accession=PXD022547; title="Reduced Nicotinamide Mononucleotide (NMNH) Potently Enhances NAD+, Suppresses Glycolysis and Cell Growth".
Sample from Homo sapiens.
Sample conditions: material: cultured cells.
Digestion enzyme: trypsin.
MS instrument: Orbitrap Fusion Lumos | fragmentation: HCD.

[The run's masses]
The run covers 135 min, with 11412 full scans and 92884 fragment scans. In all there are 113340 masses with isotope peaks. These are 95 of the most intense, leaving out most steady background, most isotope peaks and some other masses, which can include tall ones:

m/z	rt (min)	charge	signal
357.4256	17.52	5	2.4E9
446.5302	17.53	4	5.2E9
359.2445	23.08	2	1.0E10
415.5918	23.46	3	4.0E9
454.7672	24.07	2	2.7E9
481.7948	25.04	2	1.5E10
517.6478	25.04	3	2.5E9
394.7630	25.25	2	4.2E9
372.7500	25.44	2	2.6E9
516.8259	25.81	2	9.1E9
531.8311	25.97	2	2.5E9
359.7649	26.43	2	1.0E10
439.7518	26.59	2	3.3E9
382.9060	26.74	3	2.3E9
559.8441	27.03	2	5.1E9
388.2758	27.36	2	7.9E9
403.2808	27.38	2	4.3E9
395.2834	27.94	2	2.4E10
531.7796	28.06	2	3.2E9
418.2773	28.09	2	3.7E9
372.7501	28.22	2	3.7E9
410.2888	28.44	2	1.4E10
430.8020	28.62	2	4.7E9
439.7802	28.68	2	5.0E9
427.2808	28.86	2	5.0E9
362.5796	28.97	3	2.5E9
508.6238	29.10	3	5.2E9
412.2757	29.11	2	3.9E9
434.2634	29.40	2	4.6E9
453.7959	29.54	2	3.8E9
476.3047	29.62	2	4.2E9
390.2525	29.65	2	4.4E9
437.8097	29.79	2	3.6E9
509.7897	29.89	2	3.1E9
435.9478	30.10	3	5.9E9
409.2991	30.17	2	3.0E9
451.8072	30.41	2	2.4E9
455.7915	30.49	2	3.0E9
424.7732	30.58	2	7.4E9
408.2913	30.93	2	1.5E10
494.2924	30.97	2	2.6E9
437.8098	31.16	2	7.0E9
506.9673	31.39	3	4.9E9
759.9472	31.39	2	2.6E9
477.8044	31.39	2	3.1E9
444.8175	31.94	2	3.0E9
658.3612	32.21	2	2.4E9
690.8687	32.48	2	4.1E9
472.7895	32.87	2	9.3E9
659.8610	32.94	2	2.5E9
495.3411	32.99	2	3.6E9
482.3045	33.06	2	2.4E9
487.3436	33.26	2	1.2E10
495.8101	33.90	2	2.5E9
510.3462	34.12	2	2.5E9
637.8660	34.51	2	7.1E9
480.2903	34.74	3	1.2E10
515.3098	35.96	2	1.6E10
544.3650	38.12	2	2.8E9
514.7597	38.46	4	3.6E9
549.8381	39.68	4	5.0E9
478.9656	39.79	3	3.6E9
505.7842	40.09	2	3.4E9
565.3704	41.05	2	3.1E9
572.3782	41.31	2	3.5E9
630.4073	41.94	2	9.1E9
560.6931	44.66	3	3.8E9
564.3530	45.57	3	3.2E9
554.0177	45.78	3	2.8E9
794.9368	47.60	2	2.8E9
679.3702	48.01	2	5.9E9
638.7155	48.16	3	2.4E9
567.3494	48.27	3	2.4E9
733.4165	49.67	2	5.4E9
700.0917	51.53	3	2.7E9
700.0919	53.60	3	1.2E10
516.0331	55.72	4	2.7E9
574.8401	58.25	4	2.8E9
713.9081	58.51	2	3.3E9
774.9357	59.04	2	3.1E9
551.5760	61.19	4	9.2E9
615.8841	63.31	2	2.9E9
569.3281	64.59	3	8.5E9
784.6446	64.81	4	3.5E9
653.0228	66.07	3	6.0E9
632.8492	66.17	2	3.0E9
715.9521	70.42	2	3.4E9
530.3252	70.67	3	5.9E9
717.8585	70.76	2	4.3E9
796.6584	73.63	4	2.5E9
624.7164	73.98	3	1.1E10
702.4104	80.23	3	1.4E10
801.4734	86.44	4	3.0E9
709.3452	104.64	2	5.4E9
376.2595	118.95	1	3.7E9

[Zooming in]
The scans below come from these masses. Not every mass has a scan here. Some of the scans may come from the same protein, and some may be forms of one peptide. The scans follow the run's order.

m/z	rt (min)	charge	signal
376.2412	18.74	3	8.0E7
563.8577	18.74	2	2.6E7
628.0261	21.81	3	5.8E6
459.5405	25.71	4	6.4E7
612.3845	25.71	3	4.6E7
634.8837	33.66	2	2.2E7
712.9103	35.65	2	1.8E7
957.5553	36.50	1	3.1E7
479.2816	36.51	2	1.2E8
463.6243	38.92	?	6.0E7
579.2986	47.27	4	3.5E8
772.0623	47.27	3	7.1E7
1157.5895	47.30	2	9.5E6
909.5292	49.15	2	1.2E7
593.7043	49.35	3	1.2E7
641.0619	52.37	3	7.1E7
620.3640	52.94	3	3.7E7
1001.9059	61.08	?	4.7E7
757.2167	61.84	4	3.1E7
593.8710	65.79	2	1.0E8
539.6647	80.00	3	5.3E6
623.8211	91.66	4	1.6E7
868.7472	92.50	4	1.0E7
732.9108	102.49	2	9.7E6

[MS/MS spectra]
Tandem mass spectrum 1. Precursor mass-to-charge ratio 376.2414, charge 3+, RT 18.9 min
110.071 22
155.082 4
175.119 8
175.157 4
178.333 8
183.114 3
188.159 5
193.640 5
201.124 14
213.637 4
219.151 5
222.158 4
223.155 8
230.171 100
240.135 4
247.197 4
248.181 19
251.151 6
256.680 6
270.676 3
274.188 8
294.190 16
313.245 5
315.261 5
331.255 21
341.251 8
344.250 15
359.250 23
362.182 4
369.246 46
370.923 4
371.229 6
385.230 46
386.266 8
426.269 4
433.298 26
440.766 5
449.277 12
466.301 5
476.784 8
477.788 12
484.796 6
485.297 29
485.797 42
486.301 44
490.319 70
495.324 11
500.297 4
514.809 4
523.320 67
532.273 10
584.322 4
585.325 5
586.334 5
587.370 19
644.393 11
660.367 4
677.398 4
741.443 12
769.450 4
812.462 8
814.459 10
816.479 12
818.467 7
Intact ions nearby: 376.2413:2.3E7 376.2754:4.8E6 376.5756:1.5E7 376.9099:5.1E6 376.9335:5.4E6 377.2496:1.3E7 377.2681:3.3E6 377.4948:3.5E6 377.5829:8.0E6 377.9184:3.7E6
Candidate: [+229.1629]-RPGPGGK[+229.1629]
Conf.: 99%
Other candidates: none
Source protein: Protein PRRC2A (PRRC2A, P48634)
Assigned peaks:
b1++	193.640
tag ion	230.171
b3++	270.676
y4++	294.190
y1-NH3+	359.250
y6++	371.229
b1+	386.266
y2+	433.298
b2-NH3+	466.301
y3+	490.319
b3-NH3+	523.320
y4+	587.370
y5+	644.393
b5-NH3+	677.398
y6+	741.443

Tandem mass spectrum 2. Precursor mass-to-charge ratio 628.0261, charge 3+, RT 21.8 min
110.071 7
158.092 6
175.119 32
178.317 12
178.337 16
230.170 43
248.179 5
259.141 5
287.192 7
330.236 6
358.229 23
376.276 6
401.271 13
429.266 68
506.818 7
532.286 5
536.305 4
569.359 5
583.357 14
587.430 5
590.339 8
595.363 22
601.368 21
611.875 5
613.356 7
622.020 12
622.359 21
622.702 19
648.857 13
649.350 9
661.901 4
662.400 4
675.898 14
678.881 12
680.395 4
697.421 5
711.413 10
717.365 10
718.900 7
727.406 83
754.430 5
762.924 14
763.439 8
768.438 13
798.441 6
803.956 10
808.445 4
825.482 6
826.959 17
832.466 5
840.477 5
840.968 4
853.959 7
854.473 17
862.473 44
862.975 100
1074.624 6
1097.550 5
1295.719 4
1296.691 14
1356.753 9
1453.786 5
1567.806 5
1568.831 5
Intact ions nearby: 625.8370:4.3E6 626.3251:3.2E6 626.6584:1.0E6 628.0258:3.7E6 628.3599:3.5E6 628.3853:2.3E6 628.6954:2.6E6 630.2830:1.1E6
Candidate: [+229.1629]-GAAPPGQK[+229.1629]GQANATR
Conf.: 99%
Other candidates: none
Source protein: Microtubule-associated protein tau (MAPT, P10636)
Assigned peaks:
y1-NH3+	158.092
y1+	175.119
tag ion	230.170
y2-NH3+	259.141
b1+	287.192
a2+	330.236
b2+	358.229
a3+	401.271
b3+	429.266
y5+	532.286
b8++	583.357
b9++	611.875
precursor-H2O+++	622.020
precursor-NH3+++	622.359
b10++	675.898
y11++	678.881
b6+	680.395
internal PGQK[+229.1629]G	697.421
b11++	711.413
y7+	717.365
y12-NH3++	718.900
y12++	727.406
y13++	762.924
b12++	768.438
y14++	798.441
b13++	803.956
b7+	808.445
internal PGQK[+229.1629]GQ	825.482
b14++	854.473
y8+	1074.624
y11+	1356.753

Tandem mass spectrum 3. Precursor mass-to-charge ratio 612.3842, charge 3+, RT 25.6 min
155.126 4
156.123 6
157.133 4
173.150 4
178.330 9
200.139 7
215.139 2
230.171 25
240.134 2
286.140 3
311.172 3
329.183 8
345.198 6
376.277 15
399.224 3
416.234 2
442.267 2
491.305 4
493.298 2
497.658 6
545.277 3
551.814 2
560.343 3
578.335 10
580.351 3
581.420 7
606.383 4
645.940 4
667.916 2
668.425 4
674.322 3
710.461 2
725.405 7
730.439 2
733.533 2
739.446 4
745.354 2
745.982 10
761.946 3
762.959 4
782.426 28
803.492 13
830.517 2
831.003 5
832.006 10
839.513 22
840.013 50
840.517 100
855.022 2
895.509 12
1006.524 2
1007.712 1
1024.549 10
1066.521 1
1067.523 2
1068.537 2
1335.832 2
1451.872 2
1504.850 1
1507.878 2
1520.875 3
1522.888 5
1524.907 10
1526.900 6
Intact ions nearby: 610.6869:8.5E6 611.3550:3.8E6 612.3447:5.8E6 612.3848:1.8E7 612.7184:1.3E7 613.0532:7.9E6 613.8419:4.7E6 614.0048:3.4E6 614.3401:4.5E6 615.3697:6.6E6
Candidate: [+229.1629]-DAEEAK[+229.1629]K[+229.1629]K[+229.1629]
Conf.: 90%
Other candidates: none
Source protein: Alpha-1-antiproteinase (SERPINA1, P34955, Bos taurus), a common contaminant
Assigned peaks:
tag ion	230.171
b1+	345.198
y1+	376.277
b2+	416.234
y7+++	497.658
b3+	545.277
b6++	551.814
y4++	581.420
precursor-H2O+++	606.383
y5++	645.940
b4+	674.322
y6++	710.461
b7++	730.439
y2+	733.533
b5+	745.354
y7++	745.982

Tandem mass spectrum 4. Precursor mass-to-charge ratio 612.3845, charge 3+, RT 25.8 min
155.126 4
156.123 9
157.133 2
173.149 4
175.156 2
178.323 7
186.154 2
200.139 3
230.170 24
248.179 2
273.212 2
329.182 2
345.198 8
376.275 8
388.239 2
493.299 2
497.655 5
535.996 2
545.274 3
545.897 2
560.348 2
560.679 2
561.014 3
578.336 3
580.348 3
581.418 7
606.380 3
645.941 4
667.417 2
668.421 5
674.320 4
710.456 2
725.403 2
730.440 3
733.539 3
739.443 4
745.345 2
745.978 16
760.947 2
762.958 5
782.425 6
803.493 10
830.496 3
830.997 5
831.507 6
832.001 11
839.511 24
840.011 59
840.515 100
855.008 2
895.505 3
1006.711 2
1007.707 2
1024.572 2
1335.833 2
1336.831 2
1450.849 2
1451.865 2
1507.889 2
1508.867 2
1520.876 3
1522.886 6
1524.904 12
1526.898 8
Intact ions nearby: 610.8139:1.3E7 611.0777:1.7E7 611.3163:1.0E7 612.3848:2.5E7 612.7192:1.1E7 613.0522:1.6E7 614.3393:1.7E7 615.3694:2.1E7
Same precursor as scan 3 and at about the same time. Recurring here: that scan's b7++, y1+, y2+, y4++, y5++, y6++, y7++ and y7+++.
Candidate: [+229.1629]-DAEEAK[+229.1629]K[+229.1629]K[+229.1629]
Conf.: 90%
Other candidates: none
Source protein: Alpha-1-antiproteinase (SERPINA1, P34955, Bos taurus), a common contaminant
Assigned peaks:
tag ion	230.170
b1+	345.198
y1+	376.275
a2+	388.239
y7+++	497.655
b3+	545.274
y3++	545.897
y4++	581.418
precursor-H2O+++	606.380
y5++	645.941
b4+	674.320
y6++	710.456
b7++	730.440
y2+	733.539
b5+	745.345
y7++	745.978

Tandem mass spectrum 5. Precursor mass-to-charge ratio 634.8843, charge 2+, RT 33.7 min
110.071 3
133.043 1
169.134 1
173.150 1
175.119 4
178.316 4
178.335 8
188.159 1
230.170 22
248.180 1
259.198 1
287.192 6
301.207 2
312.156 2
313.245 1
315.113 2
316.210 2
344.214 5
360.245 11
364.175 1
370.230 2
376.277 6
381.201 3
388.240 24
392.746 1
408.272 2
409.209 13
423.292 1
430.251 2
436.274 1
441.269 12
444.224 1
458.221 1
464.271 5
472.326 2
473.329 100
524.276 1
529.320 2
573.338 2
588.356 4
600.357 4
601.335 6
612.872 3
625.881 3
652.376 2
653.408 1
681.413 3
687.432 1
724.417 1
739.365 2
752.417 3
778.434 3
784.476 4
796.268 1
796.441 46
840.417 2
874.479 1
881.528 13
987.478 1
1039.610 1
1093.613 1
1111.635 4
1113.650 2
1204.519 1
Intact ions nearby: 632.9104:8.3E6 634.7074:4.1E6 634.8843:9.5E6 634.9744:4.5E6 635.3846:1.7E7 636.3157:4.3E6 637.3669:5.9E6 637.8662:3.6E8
Candidate: [+229.1629]-GTPPVDPK[+229.1629]
Conf.: 99%
Other candidates: none
Source protein: Protein PRRC2A (PRRC2A, P48634)
Assigned peaks:
tag ion	230.170
a1+	259.198
b1+	287.192
internal PVD	312.156
y4++	344.214
a2+	360.245
b2-H2O+	370.230
y1+	376.277
b2+	388.240
y5++	392.746
internal PPVD	409.209
y6++	441.269
y2+	473.329
y3+	588.356
precursor-H2O++	625.881
b5+	681.413
b6-H2O+	778.434
y5+	784.476
b6+	796.441
y6+	881.528

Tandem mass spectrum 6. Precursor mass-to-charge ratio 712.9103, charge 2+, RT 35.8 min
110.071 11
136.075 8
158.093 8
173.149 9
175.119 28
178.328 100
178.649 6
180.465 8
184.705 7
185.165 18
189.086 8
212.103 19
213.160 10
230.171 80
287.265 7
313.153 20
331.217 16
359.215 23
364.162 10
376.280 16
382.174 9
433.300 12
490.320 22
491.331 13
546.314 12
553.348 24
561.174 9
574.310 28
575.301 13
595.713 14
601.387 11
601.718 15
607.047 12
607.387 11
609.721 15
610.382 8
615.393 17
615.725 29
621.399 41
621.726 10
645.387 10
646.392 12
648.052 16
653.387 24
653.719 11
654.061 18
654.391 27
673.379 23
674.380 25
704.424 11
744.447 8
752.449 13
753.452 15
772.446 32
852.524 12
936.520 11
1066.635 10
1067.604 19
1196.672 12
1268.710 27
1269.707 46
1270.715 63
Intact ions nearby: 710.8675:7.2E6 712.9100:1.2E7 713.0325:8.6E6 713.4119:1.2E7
Candidate: [+229.1629]-EGGTVVYGGK[+229.1629]
Conf.: 99%
Other candidates: none
Source protein: Alpha-aminoadipic semialdehyde dehydrogenase (ALDH7A1, P49419)
Assigned peaks:
Y immonium	136.075
tag ion	230.171
a1+	331.217
b1+	359.215
y1+	376.280
y2+	433.300
y3+	490.320
a4+	546.314
b4+	574.310
a5+	645.387
y4+	653.387
b5+	673.379
a6+	744.447
y5+	752.449
b6+	772.446
y9+	1066.635

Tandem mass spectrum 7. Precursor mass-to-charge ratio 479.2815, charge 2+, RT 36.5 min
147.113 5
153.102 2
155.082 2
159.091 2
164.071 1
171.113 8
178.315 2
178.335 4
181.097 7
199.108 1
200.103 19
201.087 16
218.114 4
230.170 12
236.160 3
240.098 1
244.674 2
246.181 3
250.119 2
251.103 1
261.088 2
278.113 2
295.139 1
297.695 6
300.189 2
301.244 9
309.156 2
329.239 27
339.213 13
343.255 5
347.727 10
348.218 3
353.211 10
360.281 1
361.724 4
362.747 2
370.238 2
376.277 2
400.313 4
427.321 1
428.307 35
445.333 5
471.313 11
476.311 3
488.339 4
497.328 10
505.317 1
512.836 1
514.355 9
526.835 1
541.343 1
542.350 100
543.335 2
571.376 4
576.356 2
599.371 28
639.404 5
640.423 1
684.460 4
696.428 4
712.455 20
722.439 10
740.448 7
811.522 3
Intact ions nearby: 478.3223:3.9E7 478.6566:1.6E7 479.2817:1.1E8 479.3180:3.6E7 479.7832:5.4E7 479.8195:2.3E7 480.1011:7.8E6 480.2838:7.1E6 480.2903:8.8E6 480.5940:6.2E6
Candidate: [+229.1629]-VVNPTQA
Conf.: 98%
Other candidates: none
Source protein: Alpha-1-antiproteinase (SERPINA1, P34955, Bos taurus), a common contaminant
Assigned peaks:
internal PT-CO	171.113
internal PT-H2O	181.097
internal PT	199.108
y2-H2O+	200.103
y2-NH3+	201.087
y2+	218.114
tag ion	230.170
a1+	301.244
b1+	329.239
a2+	400.313
b2+	428.307
a3+	514.355
b3+	542.350
b4+	639.404
a5+	712.455
b5-H2O+	722.439
b5+	740.448

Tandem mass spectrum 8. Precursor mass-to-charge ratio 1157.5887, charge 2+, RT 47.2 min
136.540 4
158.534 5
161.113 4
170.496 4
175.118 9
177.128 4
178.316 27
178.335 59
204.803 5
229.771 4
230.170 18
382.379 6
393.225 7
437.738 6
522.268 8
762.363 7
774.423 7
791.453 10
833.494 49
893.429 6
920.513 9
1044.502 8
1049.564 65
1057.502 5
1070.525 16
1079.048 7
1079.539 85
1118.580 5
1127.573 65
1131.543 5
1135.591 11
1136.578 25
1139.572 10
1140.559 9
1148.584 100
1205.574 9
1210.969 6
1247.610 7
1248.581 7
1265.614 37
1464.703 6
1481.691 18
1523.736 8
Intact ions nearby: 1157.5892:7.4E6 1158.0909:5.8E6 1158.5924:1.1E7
Candidate: [+229.1629]-MK[+229.1629]DTDSEEEIREAFR
Conf.: 99%
Other candidates: none
Source protein: Calmodulin-1 (CALM1, P0DP23)
Assigned peaks:
y1+	175.118
tag ion	230.170
y3+	393.225
y4+	522.268
b9++	762.363
y6-NH3+	774.423
y6+	791.453
b3+	833.494
b5+	1049.564
b14++	1070.525
b6-H2O+	1118.580
precursor-H2O++	1148.584
y10-NH3+	1248.581
y10+	1265.614
y12+	1481.691
b9+	1523.736

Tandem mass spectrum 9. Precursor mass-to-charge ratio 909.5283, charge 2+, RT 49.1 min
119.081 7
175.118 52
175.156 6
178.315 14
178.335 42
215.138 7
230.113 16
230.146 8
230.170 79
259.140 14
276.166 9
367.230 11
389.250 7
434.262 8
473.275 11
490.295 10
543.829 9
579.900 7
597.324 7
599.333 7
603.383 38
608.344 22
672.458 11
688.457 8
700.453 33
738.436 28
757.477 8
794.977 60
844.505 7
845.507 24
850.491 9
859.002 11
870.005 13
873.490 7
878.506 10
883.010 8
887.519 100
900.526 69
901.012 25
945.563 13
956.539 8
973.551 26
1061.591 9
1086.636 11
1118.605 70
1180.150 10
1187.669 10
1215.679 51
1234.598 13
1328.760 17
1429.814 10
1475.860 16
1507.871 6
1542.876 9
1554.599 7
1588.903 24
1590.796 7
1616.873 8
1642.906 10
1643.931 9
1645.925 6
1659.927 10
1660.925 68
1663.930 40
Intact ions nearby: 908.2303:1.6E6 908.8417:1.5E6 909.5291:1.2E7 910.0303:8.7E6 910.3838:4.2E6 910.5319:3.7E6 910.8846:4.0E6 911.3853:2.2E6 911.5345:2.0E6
Candidate: TQLK[+229.1629]GSELEITLTR
Conf.: 99%
Other candidates: none
Source protein: Isoleucine--tRNA ligase, cytoplasmic (IARS1, P41252)
Assigned peaks:
y1+	175.118
internal IT	215.138
b2+	230.113
tag ion	230.170
y2-NH3+	259.140
y2+	276.166
y3+	389.250
y4-NH3+	473.275
y4+	490.295
b8++	543.829
b9-H2O++	599.333
y5+	603.383
b9++	608.344
a4+	672.458
b4+	700.453
y11++	738.436
b5+	757.477
y12++	794.977
b6+	844.505
y7+	845.507
y13-NH3++	850.491
y13++	859.002
precursor-H2O++	900.526
precursor-NH3++	901.012
b7+	973.551
y9+	1061.591
b8+	1086.636
y10+	1118.605
b9+	1215.679
b10+	1328.760
b11+	1429.814
y11+	1475.860
b12+	1542.876
b13+	1643.931

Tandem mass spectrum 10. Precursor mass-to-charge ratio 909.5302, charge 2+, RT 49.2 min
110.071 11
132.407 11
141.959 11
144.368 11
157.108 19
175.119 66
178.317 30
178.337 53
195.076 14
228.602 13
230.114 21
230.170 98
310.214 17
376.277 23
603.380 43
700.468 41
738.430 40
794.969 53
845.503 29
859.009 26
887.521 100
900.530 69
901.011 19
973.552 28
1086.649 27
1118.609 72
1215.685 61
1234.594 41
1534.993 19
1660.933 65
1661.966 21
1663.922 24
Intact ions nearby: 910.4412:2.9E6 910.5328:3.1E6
The same precursor as scan 9 and at about the same time. Shared peaks include that scan's b9+, y1+, y5+, y7+, y10+, y11++, y12++ and y13++.
Candidate: TQLK[+229.1629]GSELEITLTR
Conf.: 99%
Other candidates: none
Source protein: Isoleucine--tRNA ligase, cytoplasmic (IARS1, P41252)
Assigned peaks:
y1-H2O+	157.108
y1+	175.119
b2+	230.114
tag ion	230.170
y5+	603.380
b4+	700.468
y11++	738.430
y12++	794.969
y7+	845.503
y13++	859.009
precursor-H2O++	900.530
precursor-NH3++	901.011
b7+	973.552
b8+	1086.649
y10+	1118.609
b9+	1215.685

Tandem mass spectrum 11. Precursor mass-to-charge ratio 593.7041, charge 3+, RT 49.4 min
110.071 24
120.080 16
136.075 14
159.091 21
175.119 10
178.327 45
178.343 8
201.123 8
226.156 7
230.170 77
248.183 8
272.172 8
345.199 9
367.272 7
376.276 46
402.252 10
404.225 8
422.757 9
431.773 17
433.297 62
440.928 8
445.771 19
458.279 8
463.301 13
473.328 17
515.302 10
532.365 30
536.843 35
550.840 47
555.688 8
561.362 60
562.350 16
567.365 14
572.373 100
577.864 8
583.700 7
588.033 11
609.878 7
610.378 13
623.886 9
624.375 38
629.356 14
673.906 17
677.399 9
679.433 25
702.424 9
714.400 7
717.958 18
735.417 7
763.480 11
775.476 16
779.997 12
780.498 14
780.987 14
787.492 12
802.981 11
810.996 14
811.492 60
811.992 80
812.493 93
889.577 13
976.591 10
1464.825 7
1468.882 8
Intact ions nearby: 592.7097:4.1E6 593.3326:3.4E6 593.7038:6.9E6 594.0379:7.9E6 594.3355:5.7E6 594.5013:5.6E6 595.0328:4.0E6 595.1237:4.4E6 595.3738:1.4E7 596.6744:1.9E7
Candidate: [+229.1629]-N[+0.9840]TK[+229.1629]SPLFVGK[+229.1629]
Conf.: 99%
Other candidates: none
Source protein: Alpha-1-antiproteinase (SERPINA1, P34955, Bos taurus), a common contaminant
Assigned peaks:
F immonium	120.080
tag ion	230.170
b1+	345.199
y1+	376.276
b3++	402.252
y2+	433.297
b4++	445.771
y3+	532.365
b6++	550.840
precursor-NH3+++	588.033
b7++	624.375
b8++	673.906
y4+	679.433
b9++	702.424
y9++	717.958
y6+	889.577
y7+	976.591

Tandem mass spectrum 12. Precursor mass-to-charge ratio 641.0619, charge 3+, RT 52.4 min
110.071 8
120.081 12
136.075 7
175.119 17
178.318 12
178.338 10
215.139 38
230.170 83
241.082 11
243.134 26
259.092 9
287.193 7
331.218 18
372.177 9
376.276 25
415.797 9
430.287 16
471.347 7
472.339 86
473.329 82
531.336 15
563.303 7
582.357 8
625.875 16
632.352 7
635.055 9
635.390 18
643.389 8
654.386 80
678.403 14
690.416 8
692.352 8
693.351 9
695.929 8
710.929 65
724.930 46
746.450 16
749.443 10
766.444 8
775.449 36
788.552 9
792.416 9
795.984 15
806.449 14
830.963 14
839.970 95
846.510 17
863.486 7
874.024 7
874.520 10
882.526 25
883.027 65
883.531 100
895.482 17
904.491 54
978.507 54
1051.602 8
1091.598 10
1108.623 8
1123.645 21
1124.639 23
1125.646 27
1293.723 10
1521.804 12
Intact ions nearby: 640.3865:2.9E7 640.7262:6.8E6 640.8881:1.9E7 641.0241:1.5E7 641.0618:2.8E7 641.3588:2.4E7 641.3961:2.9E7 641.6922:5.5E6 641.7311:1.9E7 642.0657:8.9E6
Candidate: [+229.1629]-TVTFANDLK[+229.1629]PK[+229.1629]
Conf.: 99%
Other candidates: none
Source protein: Inhibitor of nuclear factor kappa-B kinase-interacting protein (IKBIP, Q70UQ0)
Assigned peaks:
F immonium	120.081
tag ion	230.170
b1+	331.218
y1+	376.276
y3++	415.797
b2+	430.287
y4++	472.339
y2+	473.329
b3+	531.336
precursor-H2O+++	635.055
precursor-NH3+++	635.390
b4+	678.403
y8++	695.929
b9++	724.930
y9++	746.450
b5+	749.443
y10++	795.984
b6+	863.486
b7+	978.507
b8+	1091.598

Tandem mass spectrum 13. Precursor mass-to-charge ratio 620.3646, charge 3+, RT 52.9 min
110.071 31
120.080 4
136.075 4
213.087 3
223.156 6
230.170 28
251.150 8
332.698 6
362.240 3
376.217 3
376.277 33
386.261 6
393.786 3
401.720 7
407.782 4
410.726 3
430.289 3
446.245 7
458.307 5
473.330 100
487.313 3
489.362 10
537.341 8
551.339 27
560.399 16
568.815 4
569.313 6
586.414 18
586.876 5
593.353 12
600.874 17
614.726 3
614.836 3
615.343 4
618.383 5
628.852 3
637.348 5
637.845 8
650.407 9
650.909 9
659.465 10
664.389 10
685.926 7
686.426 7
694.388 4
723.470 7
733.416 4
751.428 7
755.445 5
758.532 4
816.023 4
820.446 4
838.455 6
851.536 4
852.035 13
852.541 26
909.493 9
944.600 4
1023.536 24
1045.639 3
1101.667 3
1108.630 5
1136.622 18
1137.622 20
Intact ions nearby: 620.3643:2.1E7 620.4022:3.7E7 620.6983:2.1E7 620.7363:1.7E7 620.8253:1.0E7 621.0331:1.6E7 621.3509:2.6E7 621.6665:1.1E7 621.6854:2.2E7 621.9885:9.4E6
Candidate: [+229.1629]-K[+72.0211]YASSANLHLPK[+229.1629]
Conf.: 75%
Other candidates: none
Source protein: Alpha-1-antiproteinase (SERPINA1, P34955, Bos taurus), a common contaminant, if the peptide is right
Assigned peaks:
H immonium	110.071
Y immonium	136.075
internal LH-CO	223.156
tag ion	230.170
internal LH	251.150
b3++	332.698
y4++	362.240
b4++	376.217
y1+	376.277
b5-H2O++	410.726
b1+	430.289
b6-H2O++	446.245
y2+	473.330
b8++	568.815
b8++ 13C	569.313
y3+	586.414
b2+	593.353
b9++	637.348
b3+	664.389
y4+	723.470
b4-H2O+	733.416
b4+	751.428
b5-H2O+	820.446
b5+	838.455
b6+	909.493
b7+	1023.536
a8+	1108.630
b8+	1136.622
b8+ 13C	1137.622

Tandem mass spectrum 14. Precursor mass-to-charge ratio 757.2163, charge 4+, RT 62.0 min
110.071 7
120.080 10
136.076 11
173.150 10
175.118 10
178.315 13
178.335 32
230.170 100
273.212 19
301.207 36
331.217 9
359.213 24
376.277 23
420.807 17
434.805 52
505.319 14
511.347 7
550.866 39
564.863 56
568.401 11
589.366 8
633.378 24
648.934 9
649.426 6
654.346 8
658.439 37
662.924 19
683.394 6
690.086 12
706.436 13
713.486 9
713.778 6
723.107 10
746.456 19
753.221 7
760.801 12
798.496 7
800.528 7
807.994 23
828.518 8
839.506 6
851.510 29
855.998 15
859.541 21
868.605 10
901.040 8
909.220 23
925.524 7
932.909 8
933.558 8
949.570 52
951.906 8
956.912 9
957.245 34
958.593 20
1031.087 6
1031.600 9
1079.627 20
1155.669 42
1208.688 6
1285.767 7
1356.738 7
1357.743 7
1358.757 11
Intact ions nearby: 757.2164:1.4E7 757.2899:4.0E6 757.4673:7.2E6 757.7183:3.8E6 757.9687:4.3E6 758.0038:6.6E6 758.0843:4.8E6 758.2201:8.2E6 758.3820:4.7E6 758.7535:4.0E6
Candidate: [+229.1629]-APLK[+229.1629]PYPVSPSDK[+229.1629]VLIQEK[+229.1629]
Conf.: 99%
Other candidates: none
Source protein: Isoleucine--tRNA ligase, cytoplasmic (IARS1, P41252)
Assigned peaks:
Y immonium	136.076
tag ion	230.170
a1+	273.212
b1+	301.207
y1+	376.277
b4++	434.805
y2+	505.319
b3+	511.347
b6++	564.863
internal PLK[+229.1629]	568.401
y3+	633.378
y7-H2O++	649.426
y7++	658.439
b8++	662.924
b13+++	690.086
b9++	706.436
b14+++	723.107
y4+	746.456
b15+++	760.801
y10++	807.994
internal PLK[+229.1629]PY	828.518
y11++	851.510
b12++	855.998
y5+	859.541
b4+	868.605
y12++	901.040
y18+++	909.220
y13++	949.570
y15++	1079.627
Likely co-fragmented peptide: [+229.1629]-EPVQLETLSIR, charge 2, m/z 757.44; its peaks: y1+ 175.118, y5+ 589.366, b4+ 683.394, b6+ 925.524, y10+ 1155.669

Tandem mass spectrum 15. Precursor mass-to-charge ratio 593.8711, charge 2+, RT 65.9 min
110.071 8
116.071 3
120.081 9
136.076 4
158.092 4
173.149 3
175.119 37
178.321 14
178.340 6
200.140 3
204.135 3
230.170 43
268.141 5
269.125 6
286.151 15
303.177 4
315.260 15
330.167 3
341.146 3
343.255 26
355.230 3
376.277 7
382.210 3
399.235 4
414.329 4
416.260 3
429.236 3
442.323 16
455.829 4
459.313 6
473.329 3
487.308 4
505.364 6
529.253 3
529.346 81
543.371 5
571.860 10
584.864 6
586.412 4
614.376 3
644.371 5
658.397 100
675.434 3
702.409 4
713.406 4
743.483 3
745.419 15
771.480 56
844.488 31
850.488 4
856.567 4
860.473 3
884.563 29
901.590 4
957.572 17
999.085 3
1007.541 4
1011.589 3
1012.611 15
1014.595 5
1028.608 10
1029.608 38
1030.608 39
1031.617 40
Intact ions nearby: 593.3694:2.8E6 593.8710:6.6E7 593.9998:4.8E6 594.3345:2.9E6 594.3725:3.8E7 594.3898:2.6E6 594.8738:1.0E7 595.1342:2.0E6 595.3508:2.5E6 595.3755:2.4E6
Candidate: [+229.1629]-LVTDLLQR
Conf.: 99%
Other candidates: none
Source protein: Inhibitor of nuclear factor kappa-B kinase-interacting protein (IKBIP, Q70UQ0)
Assigned peaks:
y1-NH3+	158.092
y1+	175.119
tag ion	230.170
y2-NH3+	286.151
y2+	303.177
a1+	315.260
internal TDL	330.167
b1+	343.255
y3-NH3+	399.235
a2+	414.329
y3+	416.260
internal VTDL	429.236
b2+	442.323
y4+	529.346
b3+	543.371
precursor-H2O++	584.864
y5+	644.371
b4+	658.397
a5+	743.483
y6+	745.419
b5+	771.480
y7+	844.488
a6+	856.567
b6+	884.563

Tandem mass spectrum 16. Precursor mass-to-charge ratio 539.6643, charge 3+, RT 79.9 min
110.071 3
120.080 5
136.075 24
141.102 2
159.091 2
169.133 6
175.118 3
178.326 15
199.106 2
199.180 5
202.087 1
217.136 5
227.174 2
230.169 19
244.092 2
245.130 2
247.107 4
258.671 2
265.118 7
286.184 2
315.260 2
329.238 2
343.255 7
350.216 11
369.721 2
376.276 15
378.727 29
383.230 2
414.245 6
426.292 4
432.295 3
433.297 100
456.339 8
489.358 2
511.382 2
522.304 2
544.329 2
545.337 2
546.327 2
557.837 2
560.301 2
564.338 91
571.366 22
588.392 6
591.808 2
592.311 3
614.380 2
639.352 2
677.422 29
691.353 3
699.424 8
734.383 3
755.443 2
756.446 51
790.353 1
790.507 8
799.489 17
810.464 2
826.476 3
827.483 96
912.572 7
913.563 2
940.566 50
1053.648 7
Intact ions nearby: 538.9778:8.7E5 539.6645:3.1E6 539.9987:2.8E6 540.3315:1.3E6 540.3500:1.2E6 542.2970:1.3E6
Candidate: [+229.1629]-LLDQGALLMGK[+229.1629]
Conf.: 99%
Other candidates: none
Source protein: Glutamyl-tRNA(Gln) amidotransferase subunit A, mitochondrial (QRSL1, Q9H0R6)
Assigned peaks:
internal LL-CO	199.180
internal LM-CO	217.136
internal LL	227.174
tag ion	230.169
internal DQ	244.092
internal LM	245.130
a1+	315.260
b1+	343.255
y1+	376.276
y2+	433.297
b2+	456.339
y3-H2O+	546.327
y3+	564.338
b3+	571.366
y4+	677.422
b4+	699.424
b5+	756.446
y5+	790.507
a6+	799.489
b6-NH3+	810.464
b6+	827.483
a7+	912.572
b7+	940.566
b8+	1053.648

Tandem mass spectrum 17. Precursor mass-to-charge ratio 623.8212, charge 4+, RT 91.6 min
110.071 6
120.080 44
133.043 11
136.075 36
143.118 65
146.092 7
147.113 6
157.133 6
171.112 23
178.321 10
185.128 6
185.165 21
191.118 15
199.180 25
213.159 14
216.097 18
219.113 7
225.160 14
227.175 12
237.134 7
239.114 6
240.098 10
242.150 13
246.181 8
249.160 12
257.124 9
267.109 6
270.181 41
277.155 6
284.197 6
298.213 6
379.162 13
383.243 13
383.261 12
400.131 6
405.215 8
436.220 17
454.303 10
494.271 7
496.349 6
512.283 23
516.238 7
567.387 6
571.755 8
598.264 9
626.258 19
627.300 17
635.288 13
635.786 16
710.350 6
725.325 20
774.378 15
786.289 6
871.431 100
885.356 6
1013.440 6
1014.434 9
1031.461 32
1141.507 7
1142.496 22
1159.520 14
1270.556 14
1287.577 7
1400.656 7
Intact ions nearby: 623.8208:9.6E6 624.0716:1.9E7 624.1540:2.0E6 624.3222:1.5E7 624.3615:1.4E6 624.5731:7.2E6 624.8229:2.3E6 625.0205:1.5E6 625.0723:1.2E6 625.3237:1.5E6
Candidate: no peptide assigned

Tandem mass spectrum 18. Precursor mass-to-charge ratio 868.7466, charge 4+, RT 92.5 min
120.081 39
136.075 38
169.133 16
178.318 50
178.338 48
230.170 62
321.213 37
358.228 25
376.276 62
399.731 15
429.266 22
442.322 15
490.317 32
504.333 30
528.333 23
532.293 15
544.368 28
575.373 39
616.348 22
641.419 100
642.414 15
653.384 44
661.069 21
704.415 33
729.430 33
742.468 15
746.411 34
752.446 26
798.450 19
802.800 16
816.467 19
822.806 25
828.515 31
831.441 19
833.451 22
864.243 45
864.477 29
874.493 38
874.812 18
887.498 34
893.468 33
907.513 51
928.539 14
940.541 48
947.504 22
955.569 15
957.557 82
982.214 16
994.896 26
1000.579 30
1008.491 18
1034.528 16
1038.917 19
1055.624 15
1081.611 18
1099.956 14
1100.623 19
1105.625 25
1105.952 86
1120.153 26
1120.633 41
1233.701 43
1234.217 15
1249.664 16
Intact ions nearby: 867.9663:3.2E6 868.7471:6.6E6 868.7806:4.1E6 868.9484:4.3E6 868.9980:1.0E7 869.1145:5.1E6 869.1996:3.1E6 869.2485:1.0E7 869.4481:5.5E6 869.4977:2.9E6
Relative to scan 6, this peptide measures about 2047.15 Da heavier. The peaks in common include scan 6's y1+, y3+, y4+ and y5+.
Candidate: [+229.1629]-QAVSMFLGAVEEAK[+229.1629]K[+229.1629]EGGTVVYGGK[+229.1629]
Conf.: 99%
Other candidates: none
Source protein: Alpha-aminoadipic semialdehyde dehydrogenase (ALDH7A1, P49419)
Assigned peaks:
F immonium	120.081
Y immonium	136.075
tag ion	230.170
b1+	358.228
y1+	376.276
b2+	429.266
y3+	490.317
b3+	528.333
y4+	653.384
y13+++	661.069
b5+	746.411
y5+	752.446
b16+++	802.800
y18+++	822.806
precursor-H2O++++	864.243
precursor-NH3++++	864.477
b19+++	874.493
b6+	893.468
b20+++	907.513
b21+++	940.541
y12++	955.569
y22+++	982.214
b22+++	994.896
y24+++	1038.917
y14++	1055.624
y15++	1120.153
b10+	1233.701

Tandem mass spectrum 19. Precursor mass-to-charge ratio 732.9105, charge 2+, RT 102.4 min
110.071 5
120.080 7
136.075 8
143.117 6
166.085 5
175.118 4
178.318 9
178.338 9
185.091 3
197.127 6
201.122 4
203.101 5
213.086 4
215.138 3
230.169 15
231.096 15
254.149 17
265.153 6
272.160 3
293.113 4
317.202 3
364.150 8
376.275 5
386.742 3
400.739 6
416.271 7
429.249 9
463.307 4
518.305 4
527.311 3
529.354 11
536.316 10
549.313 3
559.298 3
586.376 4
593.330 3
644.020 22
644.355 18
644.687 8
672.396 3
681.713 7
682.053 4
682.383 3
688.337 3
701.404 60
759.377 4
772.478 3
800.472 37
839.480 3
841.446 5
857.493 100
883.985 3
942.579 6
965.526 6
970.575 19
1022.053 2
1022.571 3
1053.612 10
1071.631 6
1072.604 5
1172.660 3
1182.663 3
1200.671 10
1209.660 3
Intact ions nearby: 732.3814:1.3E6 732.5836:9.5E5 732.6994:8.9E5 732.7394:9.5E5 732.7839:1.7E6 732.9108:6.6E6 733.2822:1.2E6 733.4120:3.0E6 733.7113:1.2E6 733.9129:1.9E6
Candidate: [+229.1629]-SVLGDVGITEVF
Conf.: 99%
Other candidates: none
Source protein: Alpha-1-antiproteinase (SERPINA1, P34955, Bos taurus), a common contaminant
Assigned peaks:
F immonium	120.080
y1+	166.085
internal IT-H2O	197.127
internal TE-CO	203.101
internal TE-H2O	213.086
internal IT	215.138
tag ion	230.169
internal TE	231.096
internal GIT-H2O	254.149
y2+	265.153
internal GIT	272.160
b1+	317.202
b2+	416.271
b3+	529.354
b4+	586.376
b5+	701.404
a6+	772.478
b6+	800.472
b7-H2O+	839.480
b7+	857.493
a8+	942.579
b8+	970.575
b9-H2O+	1053.612
b9+	1071.631
b10-H2O+	1182.663
b10+	1200.671

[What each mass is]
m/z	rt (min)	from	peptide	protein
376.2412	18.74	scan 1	[+229.1629]-RPGPGGK[+229.1629]	PRRC2A
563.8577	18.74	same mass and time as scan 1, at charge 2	[+229.1629]-RPGPGGK[+229.1629]	PRRC2A
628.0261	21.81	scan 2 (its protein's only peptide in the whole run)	[+229.1629]-GAAPPGQK[+229.1629]GQANATR	MAPT (rests on one peptide)
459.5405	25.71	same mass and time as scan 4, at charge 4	[+229.1629]-DAEEAK[+229.1629]K[+229.1629]K[+229.1629]	SERPINA1 of Bos taurus, a contaminant
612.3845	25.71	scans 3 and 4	[+229.1629]-DAEEAK[+229.1629]K[+229.1629]K[+229.1629]	SERPINA1 of Bos taurus, a contaminant
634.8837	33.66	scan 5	[+229.1629]-GTPPVDPK[+229.1629]	PRRC2A
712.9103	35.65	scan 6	[+229.1629]-EGGTVVYGGK[+229.1629]	ALDH7A1
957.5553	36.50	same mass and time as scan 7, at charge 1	[+229.1629]-VVNPTQA	SERPINA1 of Bos taurus, a contaminant
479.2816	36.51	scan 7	[+229.1629]-VVNPTQA	SERPINA1 of Bos taurus, a contaminant
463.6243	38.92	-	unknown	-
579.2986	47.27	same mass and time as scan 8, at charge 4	[+229.1629]-MK[+229.1629]DTDSEEEIREAFR	CALM1
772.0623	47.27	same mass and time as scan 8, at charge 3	[+229.1629]-MK[+229.1629]DTDSEEEIREAFR	CALM1
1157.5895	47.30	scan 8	[+229.1629]-MK[+229.1629]DTDSEEEIREAFR	CALM1
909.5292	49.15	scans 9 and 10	TQLK[+229.1629]GSELEITLTR	IARS1
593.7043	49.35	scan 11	[+229.1629]-N[+0.9840]TK[+229.1629]SPLFVGK[+229.1629]	SERPINA1 of Bos taurus, a contaminant
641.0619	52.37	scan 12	[+229.1629]-TVTFANDLK[+229.1629]PK[+229.1629]	IKBIP
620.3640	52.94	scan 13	[+229.1629]-K[+72.0211]YASSANLHLPK[+229.1629] (uncertain)	SERPINA1 of Bos taurus, a contaminant, if the peptide is right
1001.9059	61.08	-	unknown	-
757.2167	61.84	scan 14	[+229.1629]-APLK[+229.1629]PYPVSPSDK[+229.1629]VLIQEK[+229.1629]	IARS1
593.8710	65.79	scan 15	[+229.1629]-LVTDLLQR	IKBIP
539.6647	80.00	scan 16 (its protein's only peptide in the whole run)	[+229.1629]-LLDQGALLMGK[+229.1629]	QRSL1 (rests on one peptide)
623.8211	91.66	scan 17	unknown	-
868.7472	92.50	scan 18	[+229.1629]-QAVSMFLGAVEEAK[+229.1629]K[+229.1629]EGGTVVYGGK[+229.1629]	ALDH7A1
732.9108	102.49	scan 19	[+229.1629]-SVLGDVGITEVF	SERPINA1 of Bos taurus, a contaminant

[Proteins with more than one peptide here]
- Scans 1 and 5: 2 peptides of Protein PRRC2A (PRRC2A, P48634). These scans cover residues 781-788 and 1398-1404 of its 2157 residues.
- Scans 3, 4, 7, 11 and 19: 4 peptides of Alpha-1-antiproteinase (SERPINA1, P34955, Bos taurus), a common contaminant. These scans cover residues 171-178, 323-334 and 400-416 of its 416 residues. Scan 13 may belong here too.
- Scans 6 and 18: 2 peptides of Alpha-aminoadipic semialdehyde dehydrogenase (ALDH7A1, P49419). These scans cover residues 376-400 of its 539 residues.
- Scans 9, 10 and 14: 2 peptides of Isoleucine--tRNA ligase, cytoplasmic (IARS1, P41252). These scans cover residues 1039-1071 of its 1262 residues.
- Scans 12 and 15: 2 peptides of Inhibitor of nuclear factor kappa-B kinase-interacting protein (IKBIP, Q70UQ0). These scans cover residues 273-283 and 308-315 of its 350 residues.